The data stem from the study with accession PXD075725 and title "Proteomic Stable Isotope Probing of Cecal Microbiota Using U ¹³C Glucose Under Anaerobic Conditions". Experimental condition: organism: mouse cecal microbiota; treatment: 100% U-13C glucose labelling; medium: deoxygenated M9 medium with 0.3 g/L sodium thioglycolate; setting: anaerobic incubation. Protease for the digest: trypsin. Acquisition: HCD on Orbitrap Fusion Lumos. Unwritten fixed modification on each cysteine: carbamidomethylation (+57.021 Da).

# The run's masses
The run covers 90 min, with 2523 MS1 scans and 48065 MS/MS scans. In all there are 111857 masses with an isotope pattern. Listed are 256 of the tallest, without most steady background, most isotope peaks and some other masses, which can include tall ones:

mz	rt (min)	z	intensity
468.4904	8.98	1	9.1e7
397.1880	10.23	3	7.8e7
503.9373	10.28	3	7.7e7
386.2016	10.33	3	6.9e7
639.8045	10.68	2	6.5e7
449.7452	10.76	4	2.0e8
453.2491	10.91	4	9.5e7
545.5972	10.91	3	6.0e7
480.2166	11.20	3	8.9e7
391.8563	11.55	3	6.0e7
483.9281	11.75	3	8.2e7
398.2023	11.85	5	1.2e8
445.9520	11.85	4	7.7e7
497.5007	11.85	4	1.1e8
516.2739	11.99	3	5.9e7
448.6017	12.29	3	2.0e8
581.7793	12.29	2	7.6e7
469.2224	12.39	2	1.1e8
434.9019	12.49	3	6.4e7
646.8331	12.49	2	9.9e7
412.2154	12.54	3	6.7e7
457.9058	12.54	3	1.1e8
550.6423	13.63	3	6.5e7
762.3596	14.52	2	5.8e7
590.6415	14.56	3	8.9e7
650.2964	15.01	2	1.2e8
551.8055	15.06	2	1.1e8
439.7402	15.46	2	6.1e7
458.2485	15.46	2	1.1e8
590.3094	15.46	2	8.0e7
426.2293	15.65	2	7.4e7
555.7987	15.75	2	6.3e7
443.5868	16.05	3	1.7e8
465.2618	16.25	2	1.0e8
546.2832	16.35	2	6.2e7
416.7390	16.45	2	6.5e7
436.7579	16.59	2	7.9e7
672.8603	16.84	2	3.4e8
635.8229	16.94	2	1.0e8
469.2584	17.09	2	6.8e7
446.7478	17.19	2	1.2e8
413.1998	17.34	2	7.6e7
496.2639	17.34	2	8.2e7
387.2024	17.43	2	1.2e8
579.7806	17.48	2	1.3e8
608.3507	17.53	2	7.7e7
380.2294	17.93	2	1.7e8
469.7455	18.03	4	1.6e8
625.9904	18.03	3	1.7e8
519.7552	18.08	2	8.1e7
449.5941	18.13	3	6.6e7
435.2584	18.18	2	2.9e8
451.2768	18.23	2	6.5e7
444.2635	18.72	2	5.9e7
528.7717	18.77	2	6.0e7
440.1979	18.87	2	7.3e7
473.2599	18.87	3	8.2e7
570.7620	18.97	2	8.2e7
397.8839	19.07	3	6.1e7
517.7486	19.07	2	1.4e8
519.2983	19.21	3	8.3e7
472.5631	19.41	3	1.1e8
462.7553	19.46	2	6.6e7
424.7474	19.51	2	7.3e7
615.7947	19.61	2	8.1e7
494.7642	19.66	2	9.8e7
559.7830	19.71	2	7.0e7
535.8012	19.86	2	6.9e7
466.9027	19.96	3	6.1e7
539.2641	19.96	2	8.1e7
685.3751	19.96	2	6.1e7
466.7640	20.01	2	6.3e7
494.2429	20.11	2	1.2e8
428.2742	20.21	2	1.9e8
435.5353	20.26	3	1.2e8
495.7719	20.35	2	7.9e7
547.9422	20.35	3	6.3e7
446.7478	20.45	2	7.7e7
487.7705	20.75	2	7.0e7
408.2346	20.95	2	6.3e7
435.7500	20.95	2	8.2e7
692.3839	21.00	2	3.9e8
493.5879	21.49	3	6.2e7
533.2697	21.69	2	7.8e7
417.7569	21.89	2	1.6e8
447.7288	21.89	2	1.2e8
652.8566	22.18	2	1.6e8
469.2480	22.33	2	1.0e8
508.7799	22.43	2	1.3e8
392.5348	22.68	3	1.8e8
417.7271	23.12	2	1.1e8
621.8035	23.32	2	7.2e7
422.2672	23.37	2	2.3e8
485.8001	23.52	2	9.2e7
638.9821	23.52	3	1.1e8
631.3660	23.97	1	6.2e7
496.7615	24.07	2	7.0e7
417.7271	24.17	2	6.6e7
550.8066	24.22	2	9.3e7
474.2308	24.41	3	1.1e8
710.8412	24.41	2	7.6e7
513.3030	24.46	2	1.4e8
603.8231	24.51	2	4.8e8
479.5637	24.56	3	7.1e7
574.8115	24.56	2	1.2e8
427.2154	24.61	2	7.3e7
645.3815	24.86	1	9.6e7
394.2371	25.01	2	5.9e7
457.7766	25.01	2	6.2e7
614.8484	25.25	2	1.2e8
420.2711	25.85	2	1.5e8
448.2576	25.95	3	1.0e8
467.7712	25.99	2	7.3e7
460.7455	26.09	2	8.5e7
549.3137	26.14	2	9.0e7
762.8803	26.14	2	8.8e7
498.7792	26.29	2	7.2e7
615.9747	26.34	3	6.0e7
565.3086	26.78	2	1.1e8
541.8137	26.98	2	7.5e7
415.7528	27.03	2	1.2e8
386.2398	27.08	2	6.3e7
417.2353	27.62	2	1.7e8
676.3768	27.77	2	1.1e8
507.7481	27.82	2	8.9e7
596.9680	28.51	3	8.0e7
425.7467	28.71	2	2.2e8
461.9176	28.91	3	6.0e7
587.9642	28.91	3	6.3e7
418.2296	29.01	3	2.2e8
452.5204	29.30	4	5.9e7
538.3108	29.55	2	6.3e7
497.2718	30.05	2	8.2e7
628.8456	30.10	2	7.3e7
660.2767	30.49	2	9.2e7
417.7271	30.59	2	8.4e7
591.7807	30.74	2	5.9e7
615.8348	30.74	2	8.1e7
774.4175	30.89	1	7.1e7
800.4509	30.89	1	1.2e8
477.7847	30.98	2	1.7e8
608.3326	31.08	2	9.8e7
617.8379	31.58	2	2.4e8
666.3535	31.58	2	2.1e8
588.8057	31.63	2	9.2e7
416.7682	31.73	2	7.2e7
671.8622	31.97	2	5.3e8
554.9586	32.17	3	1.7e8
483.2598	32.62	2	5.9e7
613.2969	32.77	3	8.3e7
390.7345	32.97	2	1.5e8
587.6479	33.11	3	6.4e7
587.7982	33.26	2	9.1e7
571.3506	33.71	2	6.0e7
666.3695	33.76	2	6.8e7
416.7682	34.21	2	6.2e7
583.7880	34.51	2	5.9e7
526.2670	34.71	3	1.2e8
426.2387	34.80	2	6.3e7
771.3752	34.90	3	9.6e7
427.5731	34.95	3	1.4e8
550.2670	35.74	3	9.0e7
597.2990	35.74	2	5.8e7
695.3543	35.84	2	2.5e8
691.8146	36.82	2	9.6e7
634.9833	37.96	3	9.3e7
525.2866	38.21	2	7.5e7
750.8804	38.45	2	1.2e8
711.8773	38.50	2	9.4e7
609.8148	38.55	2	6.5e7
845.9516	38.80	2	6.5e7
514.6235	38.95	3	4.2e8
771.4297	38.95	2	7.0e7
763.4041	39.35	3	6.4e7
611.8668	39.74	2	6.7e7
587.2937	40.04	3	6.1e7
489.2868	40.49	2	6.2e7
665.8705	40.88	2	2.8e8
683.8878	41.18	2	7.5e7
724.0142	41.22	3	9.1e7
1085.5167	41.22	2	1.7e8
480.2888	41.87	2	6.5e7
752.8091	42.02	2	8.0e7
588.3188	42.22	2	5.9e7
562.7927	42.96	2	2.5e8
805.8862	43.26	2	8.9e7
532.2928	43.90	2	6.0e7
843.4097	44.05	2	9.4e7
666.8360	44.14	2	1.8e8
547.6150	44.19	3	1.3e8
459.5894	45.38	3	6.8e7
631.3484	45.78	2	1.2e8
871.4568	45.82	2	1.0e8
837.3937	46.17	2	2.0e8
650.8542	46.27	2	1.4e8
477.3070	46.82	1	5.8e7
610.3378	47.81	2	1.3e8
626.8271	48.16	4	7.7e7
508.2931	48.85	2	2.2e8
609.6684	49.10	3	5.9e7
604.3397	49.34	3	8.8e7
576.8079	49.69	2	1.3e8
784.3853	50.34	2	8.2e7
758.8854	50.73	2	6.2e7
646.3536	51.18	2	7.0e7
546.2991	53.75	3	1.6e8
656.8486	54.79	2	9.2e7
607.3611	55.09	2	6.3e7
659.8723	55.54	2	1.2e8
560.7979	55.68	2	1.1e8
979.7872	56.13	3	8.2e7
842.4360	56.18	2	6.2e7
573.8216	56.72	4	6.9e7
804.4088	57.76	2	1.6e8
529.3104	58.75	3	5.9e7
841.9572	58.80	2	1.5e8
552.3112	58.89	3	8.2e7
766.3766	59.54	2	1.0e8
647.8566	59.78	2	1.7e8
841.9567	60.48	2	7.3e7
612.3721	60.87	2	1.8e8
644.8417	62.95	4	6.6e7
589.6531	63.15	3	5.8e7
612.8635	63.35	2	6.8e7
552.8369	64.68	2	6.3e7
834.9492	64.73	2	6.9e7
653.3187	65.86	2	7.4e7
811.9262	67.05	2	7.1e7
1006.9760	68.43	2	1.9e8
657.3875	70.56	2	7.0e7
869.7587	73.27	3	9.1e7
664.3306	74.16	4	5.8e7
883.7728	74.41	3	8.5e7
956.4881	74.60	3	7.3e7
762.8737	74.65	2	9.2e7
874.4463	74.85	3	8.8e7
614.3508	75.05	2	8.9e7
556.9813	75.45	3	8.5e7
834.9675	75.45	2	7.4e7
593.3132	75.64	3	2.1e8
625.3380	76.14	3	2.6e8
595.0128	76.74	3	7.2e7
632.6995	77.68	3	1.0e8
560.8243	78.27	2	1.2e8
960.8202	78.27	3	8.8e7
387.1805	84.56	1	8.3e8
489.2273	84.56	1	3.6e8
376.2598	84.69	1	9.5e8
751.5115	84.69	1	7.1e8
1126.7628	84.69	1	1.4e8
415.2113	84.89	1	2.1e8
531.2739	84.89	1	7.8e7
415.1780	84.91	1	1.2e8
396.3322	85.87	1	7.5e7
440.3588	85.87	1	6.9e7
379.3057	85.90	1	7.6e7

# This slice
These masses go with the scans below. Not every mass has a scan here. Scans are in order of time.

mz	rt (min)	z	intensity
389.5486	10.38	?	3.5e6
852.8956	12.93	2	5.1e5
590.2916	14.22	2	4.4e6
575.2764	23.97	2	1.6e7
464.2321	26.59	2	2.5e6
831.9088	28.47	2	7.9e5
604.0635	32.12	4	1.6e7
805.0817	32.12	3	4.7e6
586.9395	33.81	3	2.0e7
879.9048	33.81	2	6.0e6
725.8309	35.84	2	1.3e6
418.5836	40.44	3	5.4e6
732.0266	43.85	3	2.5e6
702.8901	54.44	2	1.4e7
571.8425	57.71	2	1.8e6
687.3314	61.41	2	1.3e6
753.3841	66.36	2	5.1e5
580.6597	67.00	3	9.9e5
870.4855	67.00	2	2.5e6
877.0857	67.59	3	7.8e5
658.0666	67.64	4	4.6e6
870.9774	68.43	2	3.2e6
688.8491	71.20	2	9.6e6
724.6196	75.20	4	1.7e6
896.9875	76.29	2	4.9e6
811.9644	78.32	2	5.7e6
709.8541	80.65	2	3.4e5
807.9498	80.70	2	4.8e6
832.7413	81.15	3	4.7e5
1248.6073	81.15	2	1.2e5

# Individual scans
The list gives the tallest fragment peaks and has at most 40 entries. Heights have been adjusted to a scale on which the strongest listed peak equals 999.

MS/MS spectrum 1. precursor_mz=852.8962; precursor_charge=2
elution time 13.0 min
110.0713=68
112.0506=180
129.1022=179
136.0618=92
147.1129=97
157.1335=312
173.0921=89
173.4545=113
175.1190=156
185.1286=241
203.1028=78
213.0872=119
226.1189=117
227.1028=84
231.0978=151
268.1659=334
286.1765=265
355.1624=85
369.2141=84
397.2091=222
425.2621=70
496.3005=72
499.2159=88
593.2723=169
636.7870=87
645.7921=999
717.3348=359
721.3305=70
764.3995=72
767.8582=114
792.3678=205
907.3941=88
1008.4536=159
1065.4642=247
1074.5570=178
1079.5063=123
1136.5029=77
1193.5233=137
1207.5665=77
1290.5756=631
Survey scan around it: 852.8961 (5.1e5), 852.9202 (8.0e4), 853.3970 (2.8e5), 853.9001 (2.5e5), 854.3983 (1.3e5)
Fragment ions: y1-H2O (129.1022), y1 (147.1129), a2 (157.1335), b2 (185.1286), internal TE-CO (203.1028), internal TE-H2O (213.0872), internal PGA (226.1189), internal EP (227.1028), internal TE (231.0978), b3-H2O (268.1659), b3 (286.1765), internal EPGA (355.1624), b4-H2O (397.2091), internal PGAGTD (499.2159), y5 (593.2723), y13-H2O 2+ (636.7870), y13 2+ (645.7921), y6 (721.3305), y7 (792.3678), y8 (907.3941), y10 (1065.4642), y11 (1136.5029), y12 (1193.5233), y13 (1290.5756)
Proposed sequence: ALTEPGAGTDAQGCQTK
Posterior probability: 99%

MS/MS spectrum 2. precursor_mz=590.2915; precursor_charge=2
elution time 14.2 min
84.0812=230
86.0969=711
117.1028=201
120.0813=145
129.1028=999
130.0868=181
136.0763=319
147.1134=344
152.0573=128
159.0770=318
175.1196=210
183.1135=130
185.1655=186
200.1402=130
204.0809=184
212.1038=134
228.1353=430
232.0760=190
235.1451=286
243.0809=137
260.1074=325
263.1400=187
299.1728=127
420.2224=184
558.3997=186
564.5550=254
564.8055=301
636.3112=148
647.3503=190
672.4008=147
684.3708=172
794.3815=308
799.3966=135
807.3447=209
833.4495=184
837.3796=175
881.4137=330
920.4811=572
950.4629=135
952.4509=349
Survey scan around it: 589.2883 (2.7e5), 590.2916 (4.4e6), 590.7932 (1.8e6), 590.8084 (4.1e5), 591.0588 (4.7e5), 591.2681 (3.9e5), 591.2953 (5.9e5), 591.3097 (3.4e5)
Fragment ions: imm L/I (86.0969), imm F (120.0813), y1 (175.1196), a2 (200.1402), b2 (228.1353), b3 (299.1728), y5 (636.3112), y7 (794.3815), y8 (881.4137), y9 (952.4509)
Proposed sequence: INASGTGQFER
Posterior probability: 99%

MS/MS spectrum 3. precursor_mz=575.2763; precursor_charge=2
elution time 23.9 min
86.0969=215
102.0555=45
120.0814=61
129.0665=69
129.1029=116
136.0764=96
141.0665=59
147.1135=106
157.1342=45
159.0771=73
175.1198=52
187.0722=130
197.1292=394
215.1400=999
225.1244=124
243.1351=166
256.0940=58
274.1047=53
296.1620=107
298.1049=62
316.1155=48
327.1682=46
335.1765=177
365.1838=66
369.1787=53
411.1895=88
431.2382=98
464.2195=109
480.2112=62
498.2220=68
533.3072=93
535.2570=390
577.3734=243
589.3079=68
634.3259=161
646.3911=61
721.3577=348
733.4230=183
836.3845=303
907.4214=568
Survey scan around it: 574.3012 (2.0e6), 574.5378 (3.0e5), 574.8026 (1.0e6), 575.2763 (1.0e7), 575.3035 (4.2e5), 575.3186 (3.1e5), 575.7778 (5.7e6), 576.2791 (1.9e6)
Fragment ions: imm L/I (86.0969), a1 (102.0555), y1-H2O (129.1029), y1 (147.1135), internal AD-CO (159.0771), internal AD (187.0722), a2 (215.1400), b2-H2O (225.1244), b2 (243.1351), internal ADS-H2O (256.0940), internal ADS (274.1047), b3-H2O (296.1620), y3 (335.1765), b4-H2O (411.1895), y4 (464.2195), b5-H2O (498.2220), y5 (535.2570), y6 (634.3259), y7 (721.3577), y8 (836.3845), y9 (907.4214)
Proposed sequence: EIADSVAEGMK
Posterior probability: 99%

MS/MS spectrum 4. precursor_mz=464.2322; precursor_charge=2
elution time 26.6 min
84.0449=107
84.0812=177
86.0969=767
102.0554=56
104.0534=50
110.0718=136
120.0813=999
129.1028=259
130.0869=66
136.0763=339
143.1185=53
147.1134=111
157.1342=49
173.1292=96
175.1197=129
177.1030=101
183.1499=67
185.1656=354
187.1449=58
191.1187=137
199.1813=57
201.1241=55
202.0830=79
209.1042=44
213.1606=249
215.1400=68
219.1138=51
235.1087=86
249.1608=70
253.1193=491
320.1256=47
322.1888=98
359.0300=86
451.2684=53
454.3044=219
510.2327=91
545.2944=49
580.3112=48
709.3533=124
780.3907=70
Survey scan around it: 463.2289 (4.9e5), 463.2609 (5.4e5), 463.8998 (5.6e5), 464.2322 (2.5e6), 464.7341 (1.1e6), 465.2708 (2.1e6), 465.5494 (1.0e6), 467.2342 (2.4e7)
Fragment ions: imm E-H2O (84.0449), imm L/I (86.0969), imm E (102.0554), imm F (120.0813), imm Y (136.0763), y1 (175.1197), a2 (191.1187), b2 (219.1138), y3 (451.2684), y4 (580.3112), y5 (709.3533), y6 (780.3907)
Proposed sequence: FAEEYLR
Posterior probability: 85%
Also possible: none of these (15%)

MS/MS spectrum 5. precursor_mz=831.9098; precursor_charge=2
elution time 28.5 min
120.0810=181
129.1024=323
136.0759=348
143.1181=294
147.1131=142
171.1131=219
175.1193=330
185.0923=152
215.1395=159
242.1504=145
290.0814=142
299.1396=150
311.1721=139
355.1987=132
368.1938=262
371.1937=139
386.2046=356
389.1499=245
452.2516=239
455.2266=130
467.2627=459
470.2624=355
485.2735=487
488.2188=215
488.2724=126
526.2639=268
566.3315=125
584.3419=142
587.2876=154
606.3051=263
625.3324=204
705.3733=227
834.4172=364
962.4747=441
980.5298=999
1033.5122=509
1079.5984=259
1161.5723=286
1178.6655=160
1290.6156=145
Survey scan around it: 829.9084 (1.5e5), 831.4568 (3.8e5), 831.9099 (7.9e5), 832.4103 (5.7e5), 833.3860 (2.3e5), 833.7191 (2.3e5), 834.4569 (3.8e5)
Fragment ions: a2 (143.1181), b2 (171.1131), y1 (175.1193), b4-H2O (355.1987), internal EVC (389.1499), y5 (606.3051), y6 (705.3733), y7 (834.4172), y8 (962.4747), y9 (1033.5122), y10 (1161.5723), y11 (1290.6156)
Proposed sequence: VATTEQAQEVCSAIR
Posterior probability: 99%

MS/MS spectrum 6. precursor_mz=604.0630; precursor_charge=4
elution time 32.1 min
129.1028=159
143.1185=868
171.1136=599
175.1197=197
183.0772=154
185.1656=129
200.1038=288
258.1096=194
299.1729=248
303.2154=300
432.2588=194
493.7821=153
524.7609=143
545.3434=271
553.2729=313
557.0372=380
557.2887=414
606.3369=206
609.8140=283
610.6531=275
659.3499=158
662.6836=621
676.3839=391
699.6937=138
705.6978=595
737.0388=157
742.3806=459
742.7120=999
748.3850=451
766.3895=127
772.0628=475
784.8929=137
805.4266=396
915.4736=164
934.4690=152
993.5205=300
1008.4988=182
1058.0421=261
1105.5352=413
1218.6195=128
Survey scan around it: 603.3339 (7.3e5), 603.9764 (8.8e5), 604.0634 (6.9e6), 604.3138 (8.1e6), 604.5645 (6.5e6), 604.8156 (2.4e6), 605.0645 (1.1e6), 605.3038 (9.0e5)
Fragment ions: a2 (143.1185), b2 (171.1136), y1 (175.1197), internal AQ (200.1038), internal QE (258.1096), b3 (299.1729), y2 (303.2154), y3 (432.2588), y8 2+ (524.7609), y4 (545.3434), y9 2+ (553.2729), y10 2+ (609.8140), y15 3+ (610.6531), y11 2+ (659.3499), y17 3+ (662.6836), y5 (676.3839), y18 3+ (705.6978), y19 3+ (748.3850), y20 3+ (772.0628), y6 (805.4266), y15 2+ (915.4736), y7 (934.4690), y17 2+ (993.5205), y18 2+ (1058.0421), y9 (1105.5352), y10 (1218.6195)
Proposed sequence: VAQEGVCRPVVLGNEEMIEKR
Posterior probability: 99%

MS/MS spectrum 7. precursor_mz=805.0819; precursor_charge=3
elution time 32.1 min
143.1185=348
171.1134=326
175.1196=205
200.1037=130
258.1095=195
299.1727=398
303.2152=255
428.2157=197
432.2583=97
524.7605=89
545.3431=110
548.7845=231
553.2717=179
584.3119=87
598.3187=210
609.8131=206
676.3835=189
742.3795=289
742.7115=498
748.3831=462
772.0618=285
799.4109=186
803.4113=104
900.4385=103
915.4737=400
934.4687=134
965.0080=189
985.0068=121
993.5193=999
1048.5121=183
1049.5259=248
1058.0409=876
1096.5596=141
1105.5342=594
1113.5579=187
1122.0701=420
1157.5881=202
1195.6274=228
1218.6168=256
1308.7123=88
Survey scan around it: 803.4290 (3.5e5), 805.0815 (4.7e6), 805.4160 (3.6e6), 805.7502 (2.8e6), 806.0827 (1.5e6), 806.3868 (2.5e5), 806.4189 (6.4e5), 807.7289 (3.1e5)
Same neutral mass as scan 6, in a different charge state and at about the same time. Recurring here: scan 6's y9 2+, y10, y10 2+, y15 2+, y17 2+, y18 2+, y19 3+ and y20 3+.
Fragment ions: a2 (143.1185), b2 (171.1134), y1 (175.1196), internal AQ (200.1037), internal QE (258.1095), b3 (299.1727), y2 (303.2152), b4 (428.2157), y3 (432.2583), y8 2+ (524.7605), y4 (545.3431), b10 2+ (548.7845), y9 2+ (553.2717), b6 (584.3119), b11 2+ (598.3187), y10 2+ (609.8131), y5 (676.3835), y19 3+ (748.3831), y20 3+ (772.0618), precursor-NH3 3+ (799.4109), b8 (900.4385), y15 2+ (915.4737), y7 (934.4687), y16 2+ (965.0080), y17-NH3 2+ (985.0068), y17 2+ (993.5193), y8 (1048.5121), y18-NH3 2+ (1049.5259), y18 2+ (1058.0409), b10 (1096.5596), y9 (1105.5342), y19-NH3 2+ (1113.5579), y19 2+ (1122.0701), y20 2+ (1157.5881), b11 (1195.6274), y10 (1218.6168), b12 (1308.7123)
Proposed sequence: VAQEGVCRPVVLGNEEMIEKR
Posterior probability: 99%

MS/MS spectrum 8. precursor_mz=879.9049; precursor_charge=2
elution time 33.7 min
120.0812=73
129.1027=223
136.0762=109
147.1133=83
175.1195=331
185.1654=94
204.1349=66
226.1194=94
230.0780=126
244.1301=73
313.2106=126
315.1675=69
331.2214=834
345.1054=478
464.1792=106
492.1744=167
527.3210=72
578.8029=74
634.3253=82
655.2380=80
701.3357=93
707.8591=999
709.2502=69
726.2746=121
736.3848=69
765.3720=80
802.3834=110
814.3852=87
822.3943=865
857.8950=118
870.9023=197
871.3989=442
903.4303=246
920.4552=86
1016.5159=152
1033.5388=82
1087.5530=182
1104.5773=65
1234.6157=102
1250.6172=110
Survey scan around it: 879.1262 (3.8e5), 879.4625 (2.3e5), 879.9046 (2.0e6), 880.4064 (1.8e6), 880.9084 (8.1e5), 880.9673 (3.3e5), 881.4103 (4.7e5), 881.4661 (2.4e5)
Fragment ions: imm F (120.0812), imm Y (136.0762), y1 (175.1195), b2 (230.0780), y2-H2O (313.2106), y2 (331.2214), b3 (345.1054), a4 (464.1792), b4 (492.1744), y11 2+ (634.3253), b5 (655.2380), y6-NH3 (701.3357), y12 2+ (707.8591), b6-NH3 (709.2502), b6 (726.2746), y13 2+ (765.3720), y7-NH3 (802.3834), y14 2+ (822.3943), precursor-H2O 2+ (870.9023), precursor-NH3 2+ (871.3989), y8-NH3 (903.4303), y8 (920.4552), y9-NH3 (1016.5159), y9 (1033.5388), y10-NH3 (1087.5530), y10 (1104.5773), y11-NH3 (1250.6172)
Proposed sequence: DNDFYALTTGQSDRR
Posterior probability: 99%

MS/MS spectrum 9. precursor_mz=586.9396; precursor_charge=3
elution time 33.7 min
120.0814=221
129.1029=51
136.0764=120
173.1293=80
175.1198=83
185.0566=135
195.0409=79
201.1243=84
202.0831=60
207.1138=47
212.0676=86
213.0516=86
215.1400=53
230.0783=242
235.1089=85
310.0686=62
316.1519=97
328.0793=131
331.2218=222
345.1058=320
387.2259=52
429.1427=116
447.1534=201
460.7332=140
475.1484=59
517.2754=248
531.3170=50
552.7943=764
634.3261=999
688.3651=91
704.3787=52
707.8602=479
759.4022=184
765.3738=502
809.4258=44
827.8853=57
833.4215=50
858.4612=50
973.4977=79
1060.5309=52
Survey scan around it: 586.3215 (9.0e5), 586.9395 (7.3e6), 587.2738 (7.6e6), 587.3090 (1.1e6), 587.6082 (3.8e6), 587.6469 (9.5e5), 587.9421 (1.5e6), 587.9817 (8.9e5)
Same neutral mass as scan 8, in a different charge state and at about the same time. The peaks in common include that scan's b2, b3, y1, y2, y11 2+, y12 2+ and y13 2+.
Fragment ions: imm F (120.0814), imm Y (136.0764), y1 (175.1198), a2 (202.0831), internal YA-CO (207.1138), b2-H2O (212.0676), b2-NH3 (213.0516), internal LT (215.1400), b2 (230.0783), internal YA (235.1089), b3-NH3 (328.0793), y2 (331.2218), b3 (345.1058), internal ALTT (387.2259), y8 2+ (460.7332), b4-NH3 (475.1484), y9 2+ (517.2754), y10 2+ (552.7943), y11 2+ (634.3261), y12 2+ (707.8602), y13 2+ (765.3738)
Proposed sequence: DNDFYALTTGQSDRR
Posterior probability: 99%
Probably mixed in: LSDVADVELGR, 2+, precursor 587.31. Ions: b2 (201.1243), b3 (316.1519), y6 (688.3651), y7 (759.4022), y9 (973.4977), y10 (1060.5309)

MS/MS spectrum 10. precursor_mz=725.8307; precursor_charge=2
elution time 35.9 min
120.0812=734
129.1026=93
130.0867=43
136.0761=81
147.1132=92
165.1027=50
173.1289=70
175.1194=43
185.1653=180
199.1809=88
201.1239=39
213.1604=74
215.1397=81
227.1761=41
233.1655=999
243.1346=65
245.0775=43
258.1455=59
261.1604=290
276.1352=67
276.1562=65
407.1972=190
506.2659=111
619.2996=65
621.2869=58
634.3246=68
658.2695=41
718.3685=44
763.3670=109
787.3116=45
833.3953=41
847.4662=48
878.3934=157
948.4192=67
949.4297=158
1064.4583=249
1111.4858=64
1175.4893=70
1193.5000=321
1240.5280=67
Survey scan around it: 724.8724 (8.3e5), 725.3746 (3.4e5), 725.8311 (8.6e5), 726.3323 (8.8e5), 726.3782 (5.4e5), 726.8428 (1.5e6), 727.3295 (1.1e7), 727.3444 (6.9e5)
Fragment ions: y1 (175.1194), a2 (199.1809), b2 (227.1761), y5 (621.2869)
Proposed sequence: LLEETDEPSMMR
Posterior probability: 90%

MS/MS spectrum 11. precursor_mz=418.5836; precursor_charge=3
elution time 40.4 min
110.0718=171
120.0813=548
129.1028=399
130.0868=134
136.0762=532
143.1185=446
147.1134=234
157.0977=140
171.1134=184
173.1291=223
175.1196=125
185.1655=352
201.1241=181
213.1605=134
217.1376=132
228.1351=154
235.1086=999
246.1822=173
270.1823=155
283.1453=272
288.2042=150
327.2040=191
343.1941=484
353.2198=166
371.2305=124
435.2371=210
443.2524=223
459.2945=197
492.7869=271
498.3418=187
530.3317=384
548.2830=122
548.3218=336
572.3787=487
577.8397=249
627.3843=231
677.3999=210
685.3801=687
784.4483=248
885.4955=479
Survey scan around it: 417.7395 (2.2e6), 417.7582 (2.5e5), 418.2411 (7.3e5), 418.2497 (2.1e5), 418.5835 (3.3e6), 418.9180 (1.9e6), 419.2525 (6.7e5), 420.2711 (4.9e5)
Fragment ions: imm H (110.0718), a2 (129.1028), imm Y (136.0762), internal GL-CO (143.1185), b2 (157.0977), internal GL (171.1134), internal VT-CO (173.1291), internal LV-CO (185.1655), internal VT (201.1241), internal LV (213.1605), b3 (270.1823), y5 2+ (343.1941), internal GLVT (371.2305), y3 (435.2371), y7 2+ (443.2524), y8 2+ (492.7869), y4 (548.3218), y10 2+ (577.8397), y5 (685.3801), y6 (784.4483), y7 (885.4955)
Proposed sequence: VGLVTVHLYRP
Posterior probability: 99%

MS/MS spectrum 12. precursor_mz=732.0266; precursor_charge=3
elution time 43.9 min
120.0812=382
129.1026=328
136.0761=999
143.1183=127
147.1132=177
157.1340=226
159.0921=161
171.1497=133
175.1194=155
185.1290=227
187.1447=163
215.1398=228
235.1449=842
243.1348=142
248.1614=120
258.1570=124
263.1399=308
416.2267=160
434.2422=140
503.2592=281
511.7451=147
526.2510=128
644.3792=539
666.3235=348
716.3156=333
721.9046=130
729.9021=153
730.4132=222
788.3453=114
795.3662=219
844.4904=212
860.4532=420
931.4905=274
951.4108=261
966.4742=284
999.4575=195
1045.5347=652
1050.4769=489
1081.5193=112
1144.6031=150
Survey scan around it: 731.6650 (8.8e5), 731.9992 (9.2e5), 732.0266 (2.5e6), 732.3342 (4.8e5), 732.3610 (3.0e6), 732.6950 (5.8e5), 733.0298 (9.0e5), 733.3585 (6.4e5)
Fragment ions: y1-H2O (129.1026), imm Y (136.0761), y1 (147.1132), imm W (159.0921), a2 (235.1449), y2 (248.1614), b2 (263.1399), y3-H2O (416.2267), y3 (434.2422), y5 (644.3792), y7 (860.4532), y8 (931.4905), b8 (951.4108), y17 2+ (966.4742), y9 (1045.5347), b9 (1050.4769), y10 (1144.6031)
Proposed sequence: YVDTDKDNVVNASEPLWTK
Posterior probability: 99%

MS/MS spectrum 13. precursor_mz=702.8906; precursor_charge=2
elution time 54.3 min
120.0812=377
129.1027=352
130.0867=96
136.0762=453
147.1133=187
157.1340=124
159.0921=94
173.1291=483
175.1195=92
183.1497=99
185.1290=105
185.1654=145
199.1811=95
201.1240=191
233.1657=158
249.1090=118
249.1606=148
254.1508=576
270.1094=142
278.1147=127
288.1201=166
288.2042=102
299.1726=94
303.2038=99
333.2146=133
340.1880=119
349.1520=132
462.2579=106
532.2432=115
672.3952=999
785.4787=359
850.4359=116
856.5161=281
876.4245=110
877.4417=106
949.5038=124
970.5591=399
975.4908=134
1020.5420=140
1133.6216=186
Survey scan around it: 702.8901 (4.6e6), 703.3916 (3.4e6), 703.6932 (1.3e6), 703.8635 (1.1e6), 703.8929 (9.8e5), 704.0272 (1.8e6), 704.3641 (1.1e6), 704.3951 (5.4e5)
Fragment ions: y1-H2O (129.1027), y1-NH3 (130.0867), imm Y (136.0762), y1 (147.1133), internal AL-CO (157.1340), internal SL-CO (173.1291), internal AL (185.1290), internal SL (201.1240), b3-H2O (254.1508), internal YN (278.1147), internal NAL (299.1726), y3 (333.2146), internal PIE (340.1880), internal YNA (349.1520), y4 (462.2579), b5-NH3 (532.2432), y6 (672.3952), y7 (785.4787), y8 (856.5161), y9 (970.5591), y10 (1133.6216)
Proposed sequence: ASLYNALPIESVK
Posterior probability: 99%

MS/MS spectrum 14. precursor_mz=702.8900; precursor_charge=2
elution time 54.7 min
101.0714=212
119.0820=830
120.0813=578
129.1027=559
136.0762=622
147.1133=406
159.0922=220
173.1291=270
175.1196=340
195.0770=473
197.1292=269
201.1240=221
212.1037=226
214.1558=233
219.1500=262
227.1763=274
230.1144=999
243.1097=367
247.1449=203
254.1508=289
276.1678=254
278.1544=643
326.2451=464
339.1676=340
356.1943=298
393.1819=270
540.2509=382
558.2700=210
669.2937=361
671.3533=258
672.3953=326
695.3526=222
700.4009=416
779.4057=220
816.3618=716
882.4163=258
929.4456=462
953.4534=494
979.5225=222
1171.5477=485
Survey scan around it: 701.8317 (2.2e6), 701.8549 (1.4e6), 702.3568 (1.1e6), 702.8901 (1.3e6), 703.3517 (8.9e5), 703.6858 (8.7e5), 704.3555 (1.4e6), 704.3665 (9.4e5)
Fragment ions: y1-H2O (129.1027), imm Y (136.0762), y1 (147.1133), b3-H2O (254.1508), y6 (672.3953)
Proposed sequence: ASLYNALPIESVK
Posterior probability: 60%
Also possible: none of these (40%)

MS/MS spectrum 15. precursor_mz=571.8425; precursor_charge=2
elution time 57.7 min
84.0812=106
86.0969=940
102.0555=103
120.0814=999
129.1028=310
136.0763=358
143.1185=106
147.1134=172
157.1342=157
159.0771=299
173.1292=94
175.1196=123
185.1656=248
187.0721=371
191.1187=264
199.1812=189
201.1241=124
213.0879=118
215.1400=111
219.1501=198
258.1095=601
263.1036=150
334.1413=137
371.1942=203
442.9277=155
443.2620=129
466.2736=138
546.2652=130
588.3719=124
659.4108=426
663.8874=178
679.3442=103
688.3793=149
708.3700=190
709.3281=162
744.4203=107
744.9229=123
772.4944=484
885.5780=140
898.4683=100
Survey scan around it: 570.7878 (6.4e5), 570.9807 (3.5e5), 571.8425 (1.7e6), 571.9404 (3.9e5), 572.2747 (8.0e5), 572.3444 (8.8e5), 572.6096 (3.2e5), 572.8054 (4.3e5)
Fragment ions: imm K-NH3 (84.0812), imm L/I (86.0969), a1 (102.0555), y1-H2O (129.1028), y1 (147.1134), b2 (258.1095), b3 (371.1942), y5 (588.3719), y6 (659.4108), y7 (772.4944), y8 (885.5780)
Proposed sequence: EQIIAALEKK
Posterior probability: 85%
Also possible: none of these (15%)

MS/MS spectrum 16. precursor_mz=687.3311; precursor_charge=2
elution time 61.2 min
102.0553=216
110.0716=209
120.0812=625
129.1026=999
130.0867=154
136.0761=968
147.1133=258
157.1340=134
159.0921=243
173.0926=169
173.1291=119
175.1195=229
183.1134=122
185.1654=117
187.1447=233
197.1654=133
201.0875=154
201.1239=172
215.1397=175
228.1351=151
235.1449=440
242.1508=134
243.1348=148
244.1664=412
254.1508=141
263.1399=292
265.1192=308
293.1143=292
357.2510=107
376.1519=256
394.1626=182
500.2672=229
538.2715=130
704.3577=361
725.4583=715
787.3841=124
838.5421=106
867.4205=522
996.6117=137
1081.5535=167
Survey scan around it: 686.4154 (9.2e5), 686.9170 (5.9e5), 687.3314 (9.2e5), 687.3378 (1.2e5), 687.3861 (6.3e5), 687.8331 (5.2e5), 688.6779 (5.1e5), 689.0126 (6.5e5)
Fragment ions: imm E (102.0553), imm F (120.0812), imm Y (136.0761), y1 (175.1195), a2 (265.1192), b2 (293.1143), b3-H2O (376.1519), b3 (394.1626), y4 (500.2672), y6 (704.3577), y7 (867.4205), y9 (1081.5535)
Proposed sequence: YETIYGFPMPR
Posterior probability: 99%

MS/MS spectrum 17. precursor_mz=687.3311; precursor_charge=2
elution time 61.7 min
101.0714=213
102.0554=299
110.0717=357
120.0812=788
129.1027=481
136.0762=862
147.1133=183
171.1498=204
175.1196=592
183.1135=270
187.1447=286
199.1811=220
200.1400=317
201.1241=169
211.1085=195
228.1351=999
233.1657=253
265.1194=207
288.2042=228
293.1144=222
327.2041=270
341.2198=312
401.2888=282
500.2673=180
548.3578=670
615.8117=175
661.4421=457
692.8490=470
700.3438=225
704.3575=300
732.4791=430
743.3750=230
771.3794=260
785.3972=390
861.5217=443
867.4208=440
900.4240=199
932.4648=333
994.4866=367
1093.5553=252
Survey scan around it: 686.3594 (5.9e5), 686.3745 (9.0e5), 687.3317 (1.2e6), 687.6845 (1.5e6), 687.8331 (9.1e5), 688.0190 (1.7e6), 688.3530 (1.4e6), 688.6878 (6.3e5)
Same precursor as scan 16 and at about the same time. Recurring here: that scan's b2, y1, y4, y6 and y7.
Fragment ions: imm E (102.0554), imm F (120.0812), imm Y (136.0762), y1 (175.1196), a2 (265.1194), b2 (293.1144), y4 (500.2673), y6 (704.3575), y7 (867.4208)
Proposed sequence: YETIYGFPMPR
Posterior probability: 99%
Probably mixed in: SGVTHFAAENGEEALFIIR, 3+, precursor 687.68. Ions: y2 (288.2042), y3 (401.2888), y4 (548.3578), y5 (661.4421), b7 (700.3438), y6 (732.4791), b8 (771.3794), y7 (861.5217), b9 (900.4240)

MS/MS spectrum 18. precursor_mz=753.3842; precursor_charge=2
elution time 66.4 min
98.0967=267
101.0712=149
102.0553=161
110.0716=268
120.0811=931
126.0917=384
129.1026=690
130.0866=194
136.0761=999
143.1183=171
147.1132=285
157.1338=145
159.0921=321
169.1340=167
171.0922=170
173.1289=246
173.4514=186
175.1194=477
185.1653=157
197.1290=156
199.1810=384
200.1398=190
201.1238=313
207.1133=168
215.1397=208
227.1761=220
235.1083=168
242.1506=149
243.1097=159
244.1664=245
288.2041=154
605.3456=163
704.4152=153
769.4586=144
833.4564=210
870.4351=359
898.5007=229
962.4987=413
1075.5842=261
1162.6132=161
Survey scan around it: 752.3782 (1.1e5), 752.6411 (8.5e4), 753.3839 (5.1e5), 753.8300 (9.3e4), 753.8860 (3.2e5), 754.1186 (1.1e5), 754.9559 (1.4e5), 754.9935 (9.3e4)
Fragment ions: a2 (101.0712), imm E (102.0553), y1 (175.1194), b3 (243.1097), y2 (288.2041), y5 (605.3456), y6 (704.4152), y7-CH4SO (769.4586), y7 (833.4564), y8-CH4SO (898.5007), y8 (962.4987), y9 (1075.5842), y10 (1162.6132)
Proposed sequence: AGNTSLEEVVM[+15.9949]ALR
Posterior probability: 99%

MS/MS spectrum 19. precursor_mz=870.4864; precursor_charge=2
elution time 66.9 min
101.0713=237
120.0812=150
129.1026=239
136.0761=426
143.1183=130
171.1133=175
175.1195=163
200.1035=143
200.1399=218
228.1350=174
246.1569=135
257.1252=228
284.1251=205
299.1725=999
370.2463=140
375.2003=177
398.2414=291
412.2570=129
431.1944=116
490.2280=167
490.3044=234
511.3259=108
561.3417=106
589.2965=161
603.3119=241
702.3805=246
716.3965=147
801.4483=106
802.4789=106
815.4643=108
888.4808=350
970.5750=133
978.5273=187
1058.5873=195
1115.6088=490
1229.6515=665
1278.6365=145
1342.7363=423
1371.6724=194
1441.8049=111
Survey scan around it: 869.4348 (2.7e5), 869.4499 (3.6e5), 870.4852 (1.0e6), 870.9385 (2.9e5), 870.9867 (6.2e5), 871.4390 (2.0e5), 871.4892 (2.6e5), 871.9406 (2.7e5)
Fragment ions: imm Q (101.0713), a2 (143.1183), b2 (171.1133), y1 (175.1195), internal AQ (200.1035), internal QV-CO (200.1399), internal QV (228.1350), y2 (246.1569), b3 (299.1725), a4 (370.2463), y3 (375.2003), b4 (398.2414), internal AQVL (412.2570), y4 (490.2280), b5 (511.3259), y5 (589.2965), y6 (702.3805), y7 (801.4483), y8 (888.4808), y10 (1058.5873), y11 (1115.6088), y12 (1229.6515), y13 (1342.7363), y14 (1441.8049)
Proposed sequence: VAQVLNGGLSVIVDEAR
Posterior probability: 99%

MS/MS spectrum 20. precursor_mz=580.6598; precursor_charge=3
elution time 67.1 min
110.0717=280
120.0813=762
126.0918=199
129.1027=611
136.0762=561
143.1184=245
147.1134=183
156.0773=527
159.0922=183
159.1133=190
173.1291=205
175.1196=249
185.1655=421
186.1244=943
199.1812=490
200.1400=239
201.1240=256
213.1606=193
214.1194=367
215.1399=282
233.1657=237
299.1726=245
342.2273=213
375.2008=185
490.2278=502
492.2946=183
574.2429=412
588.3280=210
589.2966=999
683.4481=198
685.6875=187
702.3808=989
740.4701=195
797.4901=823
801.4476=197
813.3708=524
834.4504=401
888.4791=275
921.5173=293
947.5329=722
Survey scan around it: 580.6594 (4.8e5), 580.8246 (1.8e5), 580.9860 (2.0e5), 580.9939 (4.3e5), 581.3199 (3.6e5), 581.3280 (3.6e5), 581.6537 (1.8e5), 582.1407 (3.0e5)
The same neutral mass as scan 19, in a different charge state and at about the same time. Shared peaks include that scan's b3, y1, y3, y4, y5, y6, y7 and y8.
Fragment ions: a2 (143.1184), y1 (175.1196), b3 (299.1726), y3 (375.2008), y4 (490.2278), y5 (589.2966), y6 (702.3808), y7 (801.4476), y8 (888.4791), b10-H2O (921.5173)
Proposed sequence: VAQVLNGGLSVIVDEAR
Posterior probability: 99%

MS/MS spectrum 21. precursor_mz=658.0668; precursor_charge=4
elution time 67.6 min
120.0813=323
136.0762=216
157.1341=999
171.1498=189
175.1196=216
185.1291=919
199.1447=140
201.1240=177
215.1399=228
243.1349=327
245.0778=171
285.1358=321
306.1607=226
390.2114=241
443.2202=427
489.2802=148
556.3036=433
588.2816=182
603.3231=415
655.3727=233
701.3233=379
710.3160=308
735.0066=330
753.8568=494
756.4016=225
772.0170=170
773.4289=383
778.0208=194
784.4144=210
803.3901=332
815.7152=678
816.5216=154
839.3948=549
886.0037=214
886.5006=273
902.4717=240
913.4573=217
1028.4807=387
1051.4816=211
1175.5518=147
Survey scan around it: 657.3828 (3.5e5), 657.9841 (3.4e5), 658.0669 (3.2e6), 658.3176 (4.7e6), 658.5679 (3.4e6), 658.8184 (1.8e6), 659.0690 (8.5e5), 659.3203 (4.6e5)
Fragment ions: imm F (120.0813), a2 (157.1341), y1 (175.1196), b2 (185.1291), internal LE-CO (215.1399), internal LE (243.1349), internal DE (245.0778), y2 (306.1607), y3 (443.2202), y4 (556.3036), y9 2+ (588.2816), y5 (655.3727), y17 3+ (701.3233), y11 2+ (710.3160), y18 3+ (735.0066), y19 3+ (778.0208), y6 (784.4144), y20 3+ (815.7152), y21 3+ (839.3948), y7 (913.4573), y8 (1028.4807), y17 2+ (1051.4816), y9 (1175.5518)
Proposed sequence: IALETPKENDVDEFDEEVLHMR
Posterior probability: 99%

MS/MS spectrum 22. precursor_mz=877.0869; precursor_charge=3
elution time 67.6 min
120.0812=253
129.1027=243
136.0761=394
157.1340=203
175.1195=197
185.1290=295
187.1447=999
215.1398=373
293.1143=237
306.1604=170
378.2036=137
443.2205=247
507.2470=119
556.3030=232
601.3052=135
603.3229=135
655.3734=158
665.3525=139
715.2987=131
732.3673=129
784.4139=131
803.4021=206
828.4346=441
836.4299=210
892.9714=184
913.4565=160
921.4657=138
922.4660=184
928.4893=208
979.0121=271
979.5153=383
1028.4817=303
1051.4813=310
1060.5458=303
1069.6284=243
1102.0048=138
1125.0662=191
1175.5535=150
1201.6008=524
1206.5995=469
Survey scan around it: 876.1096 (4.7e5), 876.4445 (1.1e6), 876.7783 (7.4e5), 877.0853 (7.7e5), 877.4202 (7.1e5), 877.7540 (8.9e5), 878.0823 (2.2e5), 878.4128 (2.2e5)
Same neutral mass as scan 21, at another charge and at about the same time. Recurring here: that scan's y3, y4, y5, y6, y7, y8, y9 and y17 2+.
Fragment ions: imm F (120.0812), a2 (157.1340), y1 (175.1195), b2 (185.1290), y2 (306.1604), y3 (443.2205), y4 (556.3030), y5 (655.3734), y6 (784.4139), y7 (913.4565), b9-NH3 (979.5153), y8 (1028.4817), y17 2+ (1051.4813), y18 2+ (1102.0048), y9 (1175.5535)
Proposed sequence: IALETPKENDVDEFDEEVLHMR
Posterior probability: 99%

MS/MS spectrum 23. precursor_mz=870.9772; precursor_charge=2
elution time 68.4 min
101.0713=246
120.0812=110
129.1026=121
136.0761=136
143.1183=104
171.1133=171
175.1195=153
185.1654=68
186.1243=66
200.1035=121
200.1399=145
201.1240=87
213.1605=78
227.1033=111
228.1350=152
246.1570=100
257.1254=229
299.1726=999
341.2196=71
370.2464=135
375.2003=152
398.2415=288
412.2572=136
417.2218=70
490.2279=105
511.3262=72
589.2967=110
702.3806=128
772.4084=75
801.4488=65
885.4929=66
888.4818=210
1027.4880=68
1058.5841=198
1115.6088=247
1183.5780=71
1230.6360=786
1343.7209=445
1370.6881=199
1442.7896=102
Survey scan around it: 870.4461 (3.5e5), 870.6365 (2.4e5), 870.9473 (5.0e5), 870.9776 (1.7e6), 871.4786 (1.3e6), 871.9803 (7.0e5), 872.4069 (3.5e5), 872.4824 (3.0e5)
Relative to scan 19, this peptide measures about 0.98 Da heavier. Recurring here: scan 19's y3, y4, y5, y6, y7, y8, y10 and y11. Moved by the same mass: scan 19's y12 to 1230.6360, y13 to 1343.7209, y14 to 1442.7896.
Fragment ions: imm Q (101.0713), a2 (143.1183), b2 (171.1133), y1 (175.1195), internal VL-CO (185.1654), internal AQ (200.1035), internal QV-CO (200.1399), internal LS (201.1240), internal VL (213.1605), internal QV (228.1350), y2 (246.1570), b3 (299.1726), internal QVL (341.2196), a4 (370.2464), y3 (375.2003), b4 (398.2415), internal AQVL (412.2572), y4 (490.2279), b5 (511.3262), y5 (589.2967), y6 (702.3806), y7 (801.4488), y8 (888.4818), y10 (1058.5841), y11 (1115.6088), y12 (1230.6360), y13 (1343.7209), y14 (1442.7896)
Proposed sequence: VAQVLN[+0.9840]GGLSVIVDEAR
Posterior probability: 99%

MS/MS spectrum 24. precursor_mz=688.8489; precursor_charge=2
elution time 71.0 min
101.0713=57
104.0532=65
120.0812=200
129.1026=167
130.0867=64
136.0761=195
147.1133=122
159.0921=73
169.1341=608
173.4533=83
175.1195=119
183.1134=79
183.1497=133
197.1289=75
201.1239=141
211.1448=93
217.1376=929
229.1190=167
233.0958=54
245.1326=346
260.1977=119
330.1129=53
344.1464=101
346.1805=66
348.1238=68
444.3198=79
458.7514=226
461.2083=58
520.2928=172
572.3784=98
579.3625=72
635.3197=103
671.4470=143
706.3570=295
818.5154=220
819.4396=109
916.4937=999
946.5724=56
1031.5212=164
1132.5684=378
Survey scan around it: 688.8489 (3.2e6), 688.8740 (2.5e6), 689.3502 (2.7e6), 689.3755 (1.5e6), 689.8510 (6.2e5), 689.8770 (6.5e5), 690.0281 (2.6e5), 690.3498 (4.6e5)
Fragment ions: imm M (104.0532), y1 (175.1195), internal PI-CO (183.1497), internal PI (211.1448), a2 (217.1376), internal MT (233.0958), b2 (245.1326), internal MTD-H2O (330.1129), b3 (346.1805), internal MTD (348.1238), y8 2+ (458.7514), b4 (461.2083), y4 (520.2928), y5 (635.3197), y6 (706.3570), y7 (819.4396), y8 (916.4937), y9 (1031.5212), y10 (1132.5684)
Proposed sequence: IMTDPIADMLTR
Posterior probability: 99%
Probably mixed in: LDDSQFVQAILK, 2+, precursor 688.87. Ions: y1 (147.1133), b2 (229.1190), y2 (260.1977), b3 (344.1464), y4 (444.3198), y5 (572.3784), y6 (671.4470), y7 (818.5154), y8 (946.5724)

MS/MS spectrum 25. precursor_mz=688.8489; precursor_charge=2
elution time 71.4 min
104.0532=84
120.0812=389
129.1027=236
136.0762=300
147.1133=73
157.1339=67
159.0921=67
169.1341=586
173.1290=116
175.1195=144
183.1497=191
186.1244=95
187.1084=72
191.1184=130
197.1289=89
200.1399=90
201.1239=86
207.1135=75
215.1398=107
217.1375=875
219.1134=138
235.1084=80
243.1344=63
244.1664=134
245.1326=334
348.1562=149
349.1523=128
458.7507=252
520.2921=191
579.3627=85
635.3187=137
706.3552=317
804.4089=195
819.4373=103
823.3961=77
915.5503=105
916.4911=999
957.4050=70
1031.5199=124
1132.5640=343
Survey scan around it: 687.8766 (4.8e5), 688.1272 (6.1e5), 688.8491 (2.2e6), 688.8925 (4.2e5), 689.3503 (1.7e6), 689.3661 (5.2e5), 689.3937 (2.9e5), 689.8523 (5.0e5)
Same precursor as scan 24 and at about the same time. The peaks in common include that scan's y4, y5, y6, y7, y8, y8 2+, y9 and y10.
Fragment ions: imm M (104.0532), y1 (175.1195), internal LT-H2O (197.1289), internal LT (215.1398), a2 (217.1375), b2 (245.1326), y8 2+ (458.7507), y4 (520.2921), y5 (635.3187), y6 (706.3552), y7 (819.4373), y8 (916.4911), y9 (1031.5199), y10 (1132.5640)
Proposed sequence: IMTDPIADMLTR
Posterior probability: 99%

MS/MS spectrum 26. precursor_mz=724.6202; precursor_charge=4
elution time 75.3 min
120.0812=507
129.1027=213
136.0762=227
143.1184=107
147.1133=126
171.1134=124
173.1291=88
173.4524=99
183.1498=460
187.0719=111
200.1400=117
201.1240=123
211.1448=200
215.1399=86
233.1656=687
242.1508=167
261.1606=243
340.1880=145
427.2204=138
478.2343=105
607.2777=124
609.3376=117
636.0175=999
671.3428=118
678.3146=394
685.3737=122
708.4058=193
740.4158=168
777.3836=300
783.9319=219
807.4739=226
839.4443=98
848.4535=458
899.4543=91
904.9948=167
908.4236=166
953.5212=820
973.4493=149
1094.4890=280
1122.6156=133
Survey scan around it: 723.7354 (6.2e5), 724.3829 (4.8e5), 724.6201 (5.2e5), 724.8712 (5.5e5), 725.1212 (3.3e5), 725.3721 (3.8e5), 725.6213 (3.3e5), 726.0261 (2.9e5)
Fragment ions: none
Proposed sequence: not identified

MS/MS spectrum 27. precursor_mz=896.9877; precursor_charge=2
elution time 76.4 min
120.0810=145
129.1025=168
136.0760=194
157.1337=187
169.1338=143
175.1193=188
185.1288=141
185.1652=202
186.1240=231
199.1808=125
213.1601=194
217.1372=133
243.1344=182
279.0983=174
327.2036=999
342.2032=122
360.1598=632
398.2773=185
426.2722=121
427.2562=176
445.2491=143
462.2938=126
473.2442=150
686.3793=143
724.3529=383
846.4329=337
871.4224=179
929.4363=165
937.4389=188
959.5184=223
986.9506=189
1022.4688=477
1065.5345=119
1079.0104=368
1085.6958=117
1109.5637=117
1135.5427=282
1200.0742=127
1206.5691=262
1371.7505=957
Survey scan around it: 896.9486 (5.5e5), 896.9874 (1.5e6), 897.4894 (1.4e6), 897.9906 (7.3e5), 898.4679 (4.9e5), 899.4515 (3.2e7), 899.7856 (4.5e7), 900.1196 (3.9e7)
Fragment ions: y1-H2O (129.1025), imm Y (136.0760), b2 (279.0983), y4 (462.2938), y10 (1085.6958)
Proposed sequence: YDAEGTAGILNLITITK
Posterior probability: 60%
Also possible: none of these (40%)

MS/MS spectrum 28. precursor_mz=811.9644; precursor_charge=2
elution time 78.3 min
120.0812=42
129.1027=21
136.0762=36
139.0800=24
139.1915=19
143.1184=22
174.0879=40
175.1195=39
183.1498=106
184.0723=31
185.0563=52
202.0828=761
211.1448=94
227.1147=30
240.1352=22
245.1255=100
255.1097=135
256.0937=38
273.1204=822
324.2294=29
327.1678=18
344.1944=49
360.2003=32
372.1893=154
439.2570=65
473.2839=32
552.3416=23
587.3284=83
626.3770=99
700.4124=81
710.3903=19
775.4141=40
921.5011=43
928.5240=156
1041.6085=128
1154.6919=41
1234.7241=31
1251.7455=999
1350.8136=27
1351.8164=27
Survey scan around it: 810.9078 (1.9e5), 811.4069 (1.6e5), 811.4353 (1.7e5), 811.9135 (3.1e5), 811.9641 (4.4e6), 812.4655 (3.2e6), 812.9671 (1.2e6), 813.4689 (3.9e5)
Fragment ions: a2 (174.0879), y1 (175.1195), internal PL-CO (183.1498), b2-H2O (184.0723), b2-NH3 (185.0563), b2 (202.0828), internal PL (211.1448), a3 (245.1255), b3-H2O (255.1097), b3-NH3 (256.0937), b3 (273.1204), internal PLL (324.2294), a4 (344.1944), y3 (360.2003), b4 (372.1893), internal PLLD (439.2570), y4 (473.2839), internal PLLDL (552.3416), y5 (587.3284), y11 2+ (626.3770), y6 (700.4124), y8 (928.5240), y9 (1041.6085), y10 (1154.6919), y11-NH3 (1234.7241), y11 (1251.7455), y12 (1350.8136), y12 M+1 (1351.8164)
Proposed sequence: NSAVPLLDLLNLNAR
Posterior probability: 99%

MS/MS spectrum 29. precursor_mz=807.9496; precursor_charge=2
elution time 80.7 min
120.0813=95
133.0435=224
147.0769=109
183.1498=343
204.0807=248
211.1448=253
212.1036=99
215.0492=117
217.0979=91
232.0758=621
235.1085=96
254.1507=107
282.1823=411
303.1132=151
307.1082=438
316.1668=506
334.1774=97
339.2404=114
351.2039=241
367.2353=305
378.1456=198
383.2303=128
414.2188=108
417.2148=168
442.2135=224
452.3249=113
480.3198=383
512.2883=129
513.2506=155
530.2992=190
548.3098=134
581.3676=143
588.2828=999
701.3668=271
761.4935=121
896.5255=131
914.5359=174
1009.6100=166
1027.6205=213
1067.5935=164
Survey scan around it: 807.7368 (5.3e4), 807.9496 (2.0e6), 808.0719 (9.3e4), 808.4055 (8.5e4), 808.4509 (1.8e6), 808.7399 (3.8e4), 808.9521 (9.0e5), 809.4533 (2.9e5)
Fragment ions: none
Proposed sequence: unassigned

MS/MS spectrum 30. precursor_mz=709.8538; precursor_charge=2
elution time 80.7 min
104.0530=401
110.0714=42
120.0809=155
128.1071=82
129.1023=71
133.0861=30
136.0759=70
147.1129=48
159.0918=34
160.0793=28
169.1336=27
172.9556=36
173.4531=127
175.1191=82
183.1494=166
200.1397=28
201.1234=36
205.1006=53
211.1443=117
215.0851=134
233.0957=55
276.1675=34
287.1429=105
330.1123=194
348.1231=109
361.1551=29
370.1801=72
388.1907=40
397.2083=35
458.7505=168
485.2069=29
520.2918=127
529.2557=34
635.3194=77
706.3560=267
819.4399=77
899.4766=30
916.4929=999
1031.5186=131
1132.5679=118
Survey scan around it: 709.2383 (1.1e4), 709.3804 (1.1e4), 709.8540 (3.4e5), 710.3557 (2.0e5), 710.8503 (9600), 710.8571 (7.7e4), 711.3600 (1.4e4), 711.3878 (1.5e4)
Relative to scan 24, the neutral mass is about 42.01 Da heavier. Shared peaks include that scan's y4, y5, y6, y7, y8, y8 2+, y9 and y10. Shifted by that mass: that scan's b2 to 287.1429, b3 to 388.1907.
Fragment ions: imm M (104.0530), a1 (128.1071), y1 (175.1191), internal PI-CO (183.1494), internal MT-CO (205.1006), internal PI (211.1443), internal MT-H2O (215.0851), internal MT (233.0957), y2 (276.1675), b2 (287.1429), internal MTD-H2O (330.1123), internal MTD (348.1231), b3-H2O (370.1801), b3 (388.1907), internal DPIA (397.2083), y8 2+ (458.7505), b4-H2O (485.2069), y4 (520.2918), y5 (635.3194), y6 (706.3560), y7 (819.4399), y8 (916.4929), y9 (1031.5186), y10 (1132.5679)
Proposed sequence: [+42.0106]-IMTDPIADMLTR
Posterior probability: 99%

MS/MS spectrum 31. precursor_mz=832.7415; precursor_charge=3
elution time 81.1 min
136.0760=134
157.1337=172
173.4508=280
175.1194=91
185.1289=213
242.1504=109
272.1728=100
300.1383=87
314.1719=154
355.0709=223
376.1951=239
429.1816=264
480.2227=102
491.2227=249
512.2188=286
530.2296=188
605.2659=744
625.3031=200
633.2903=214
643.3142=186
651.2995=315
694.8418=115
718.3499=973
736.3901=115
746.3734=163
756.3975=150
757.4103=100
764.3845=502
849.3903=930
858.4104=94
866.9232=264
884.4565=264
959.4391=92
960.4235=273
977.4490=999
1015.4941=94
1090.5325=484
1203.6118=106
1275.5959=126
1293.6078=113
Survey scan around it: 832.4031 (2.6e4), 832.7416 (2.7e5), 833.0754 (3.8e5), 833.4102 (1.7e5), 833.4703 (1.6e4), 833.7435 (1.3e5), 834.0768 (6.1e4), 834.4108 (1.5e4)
Fragment ions: imm Y (136.0760), a2 (157.1337), y1 (175.1194), b2 (185.1289), internal LQ (242.1504), internal PMA (300.1383), b3 (314.1719), y3 (376.1951), internal PMAE (429.1816), y8-H2O 2+ (480.2227), y4 (491.2227), internal PMAET (530.2296), y5 (605.2659), b6-H2O (633.2903), internal PMAETL (643.3142), b6 (651.2995), y6 (718.3499), a7 (736.3901), b7-H2O (746.3734), b7 (764.3845), y7 (849.3903), y15-NH3 2+ (858.4104), y15 2+ (866.9232), y8-H2O (959.4391), y8-NH3 (960.4235), y8 (977.4490), y9 (1090.5325), y10 (1203.6118), b12-H2O (1275.5959), b12 (1293.6078)
Proposed sequence: LAESSYIPMAETLLQMINDSNR
Posterior probability: 99%

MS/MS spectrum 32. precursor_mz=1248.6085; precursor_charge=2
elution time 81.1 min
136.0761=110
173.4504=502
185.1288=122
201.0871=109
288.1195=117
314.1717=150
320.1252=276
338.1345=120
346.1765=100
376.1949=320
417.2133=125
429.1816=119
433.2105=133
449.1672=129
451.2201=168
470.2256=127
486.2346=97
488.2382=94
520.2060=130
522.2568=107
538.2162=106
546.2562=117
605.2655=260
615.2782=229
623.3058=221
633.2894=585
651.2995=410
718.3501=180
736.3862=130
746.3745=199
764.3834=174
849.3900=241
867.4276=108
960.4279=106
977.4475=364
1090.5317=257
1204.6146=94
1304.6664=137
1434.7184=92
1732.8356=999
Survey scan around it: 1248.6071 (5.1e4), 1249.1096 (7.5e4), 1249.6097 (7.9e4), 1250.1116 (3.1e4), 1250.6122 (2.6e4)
The same neutral mass as scan 31, in a different charge state and at about the same time. Recurring here: that scan's b6, b7, y3, y5, y6, y7, y8 and y9.
Fragment ions: imm Y (136.0761), b2 (185.1288), internal AE (201.0871), internal AES (288.1195), b3 (314.1717), internal SSY-H2O (320.1252), internal SSY (338.1345), y3 (376.1949), internal PMAE (429.1816), internal SSYI (451.2201), b5-H2O (470.2256), b5 (488.2382), y5 (605.2655), a6 (623.3058), b6-H2O (633.2894), b6 (651.2995), y6 (718.3501), a7 (736.3862), b7-H2O (746.3745), b7 (764.3834), y7 (849.3900), y8-NH3 (960.4279), y8 (977.4475), y9 (1090.5317), y11 (1304.6664), y15 (1732.8356)
Proposed sequence: LAESSYIPMAETLLQMINDSNR
Posterior probability: 99%

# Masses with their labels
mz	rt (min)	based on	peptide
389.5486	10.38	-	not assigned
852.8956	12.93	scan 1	ALTEPGAGTDAQGCQTK
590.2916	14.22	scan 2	INASGTGQFER
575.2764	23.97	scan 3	EIADSVAEGMK
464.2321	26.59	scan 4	FAEEYLR
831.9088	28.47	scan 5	VATTEQAQEVCSAIR
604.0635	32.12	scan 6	VAQEGVCRPVVLGNEEMIEKR
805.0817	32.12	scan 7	VAQEGVCRPVVLGNEEMIEKR
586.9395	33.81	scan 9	DNDFYALTTGQSDRR
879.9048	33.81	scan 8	DNDFYALTTGQSDRR
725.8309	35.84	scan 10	LLEETDEPSMMR
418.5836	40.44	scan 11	VGLVTVHLYRP
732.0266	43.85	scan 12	YVDTDKDNVVNASEPLWTK
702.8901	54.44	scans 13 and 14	ASLYNALPIESVK
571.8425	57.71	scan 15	EQIIAALEKK
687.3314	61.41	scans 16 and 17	YETIYGFPMPR
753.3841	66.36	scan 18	AGNTSLEEVVM[+15.9949]ALR
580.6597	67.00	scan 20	VAQVLNGGLSVIVDEAR
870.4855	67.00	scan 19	VAQVLNGGLSVIVDEAR
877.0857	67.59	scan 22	IALETPKENDVDEFDEEVLHMR
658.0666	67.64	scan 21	IALETPKENDVDEFDEEVLHMR
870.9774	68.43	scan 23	VAQVLN[+0.9840]GGLSVIVDEAR
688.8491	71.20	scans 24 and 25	IMTDPIADMLTR
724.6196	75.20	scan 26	not assigned
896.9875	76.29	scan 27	YDAEGTAGILNLITITK (uncertain)
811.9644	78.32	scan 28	NSAVPLLDLLNLNAR
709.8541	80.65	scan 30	[+42.0106]-IMTDPIADMLTR
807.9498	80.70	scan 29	not assigned
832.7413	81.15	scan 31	LAESSYIPMAETLLQMINDSNR
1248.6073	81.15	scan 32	LAESSYIPMAETLLQMINDSNR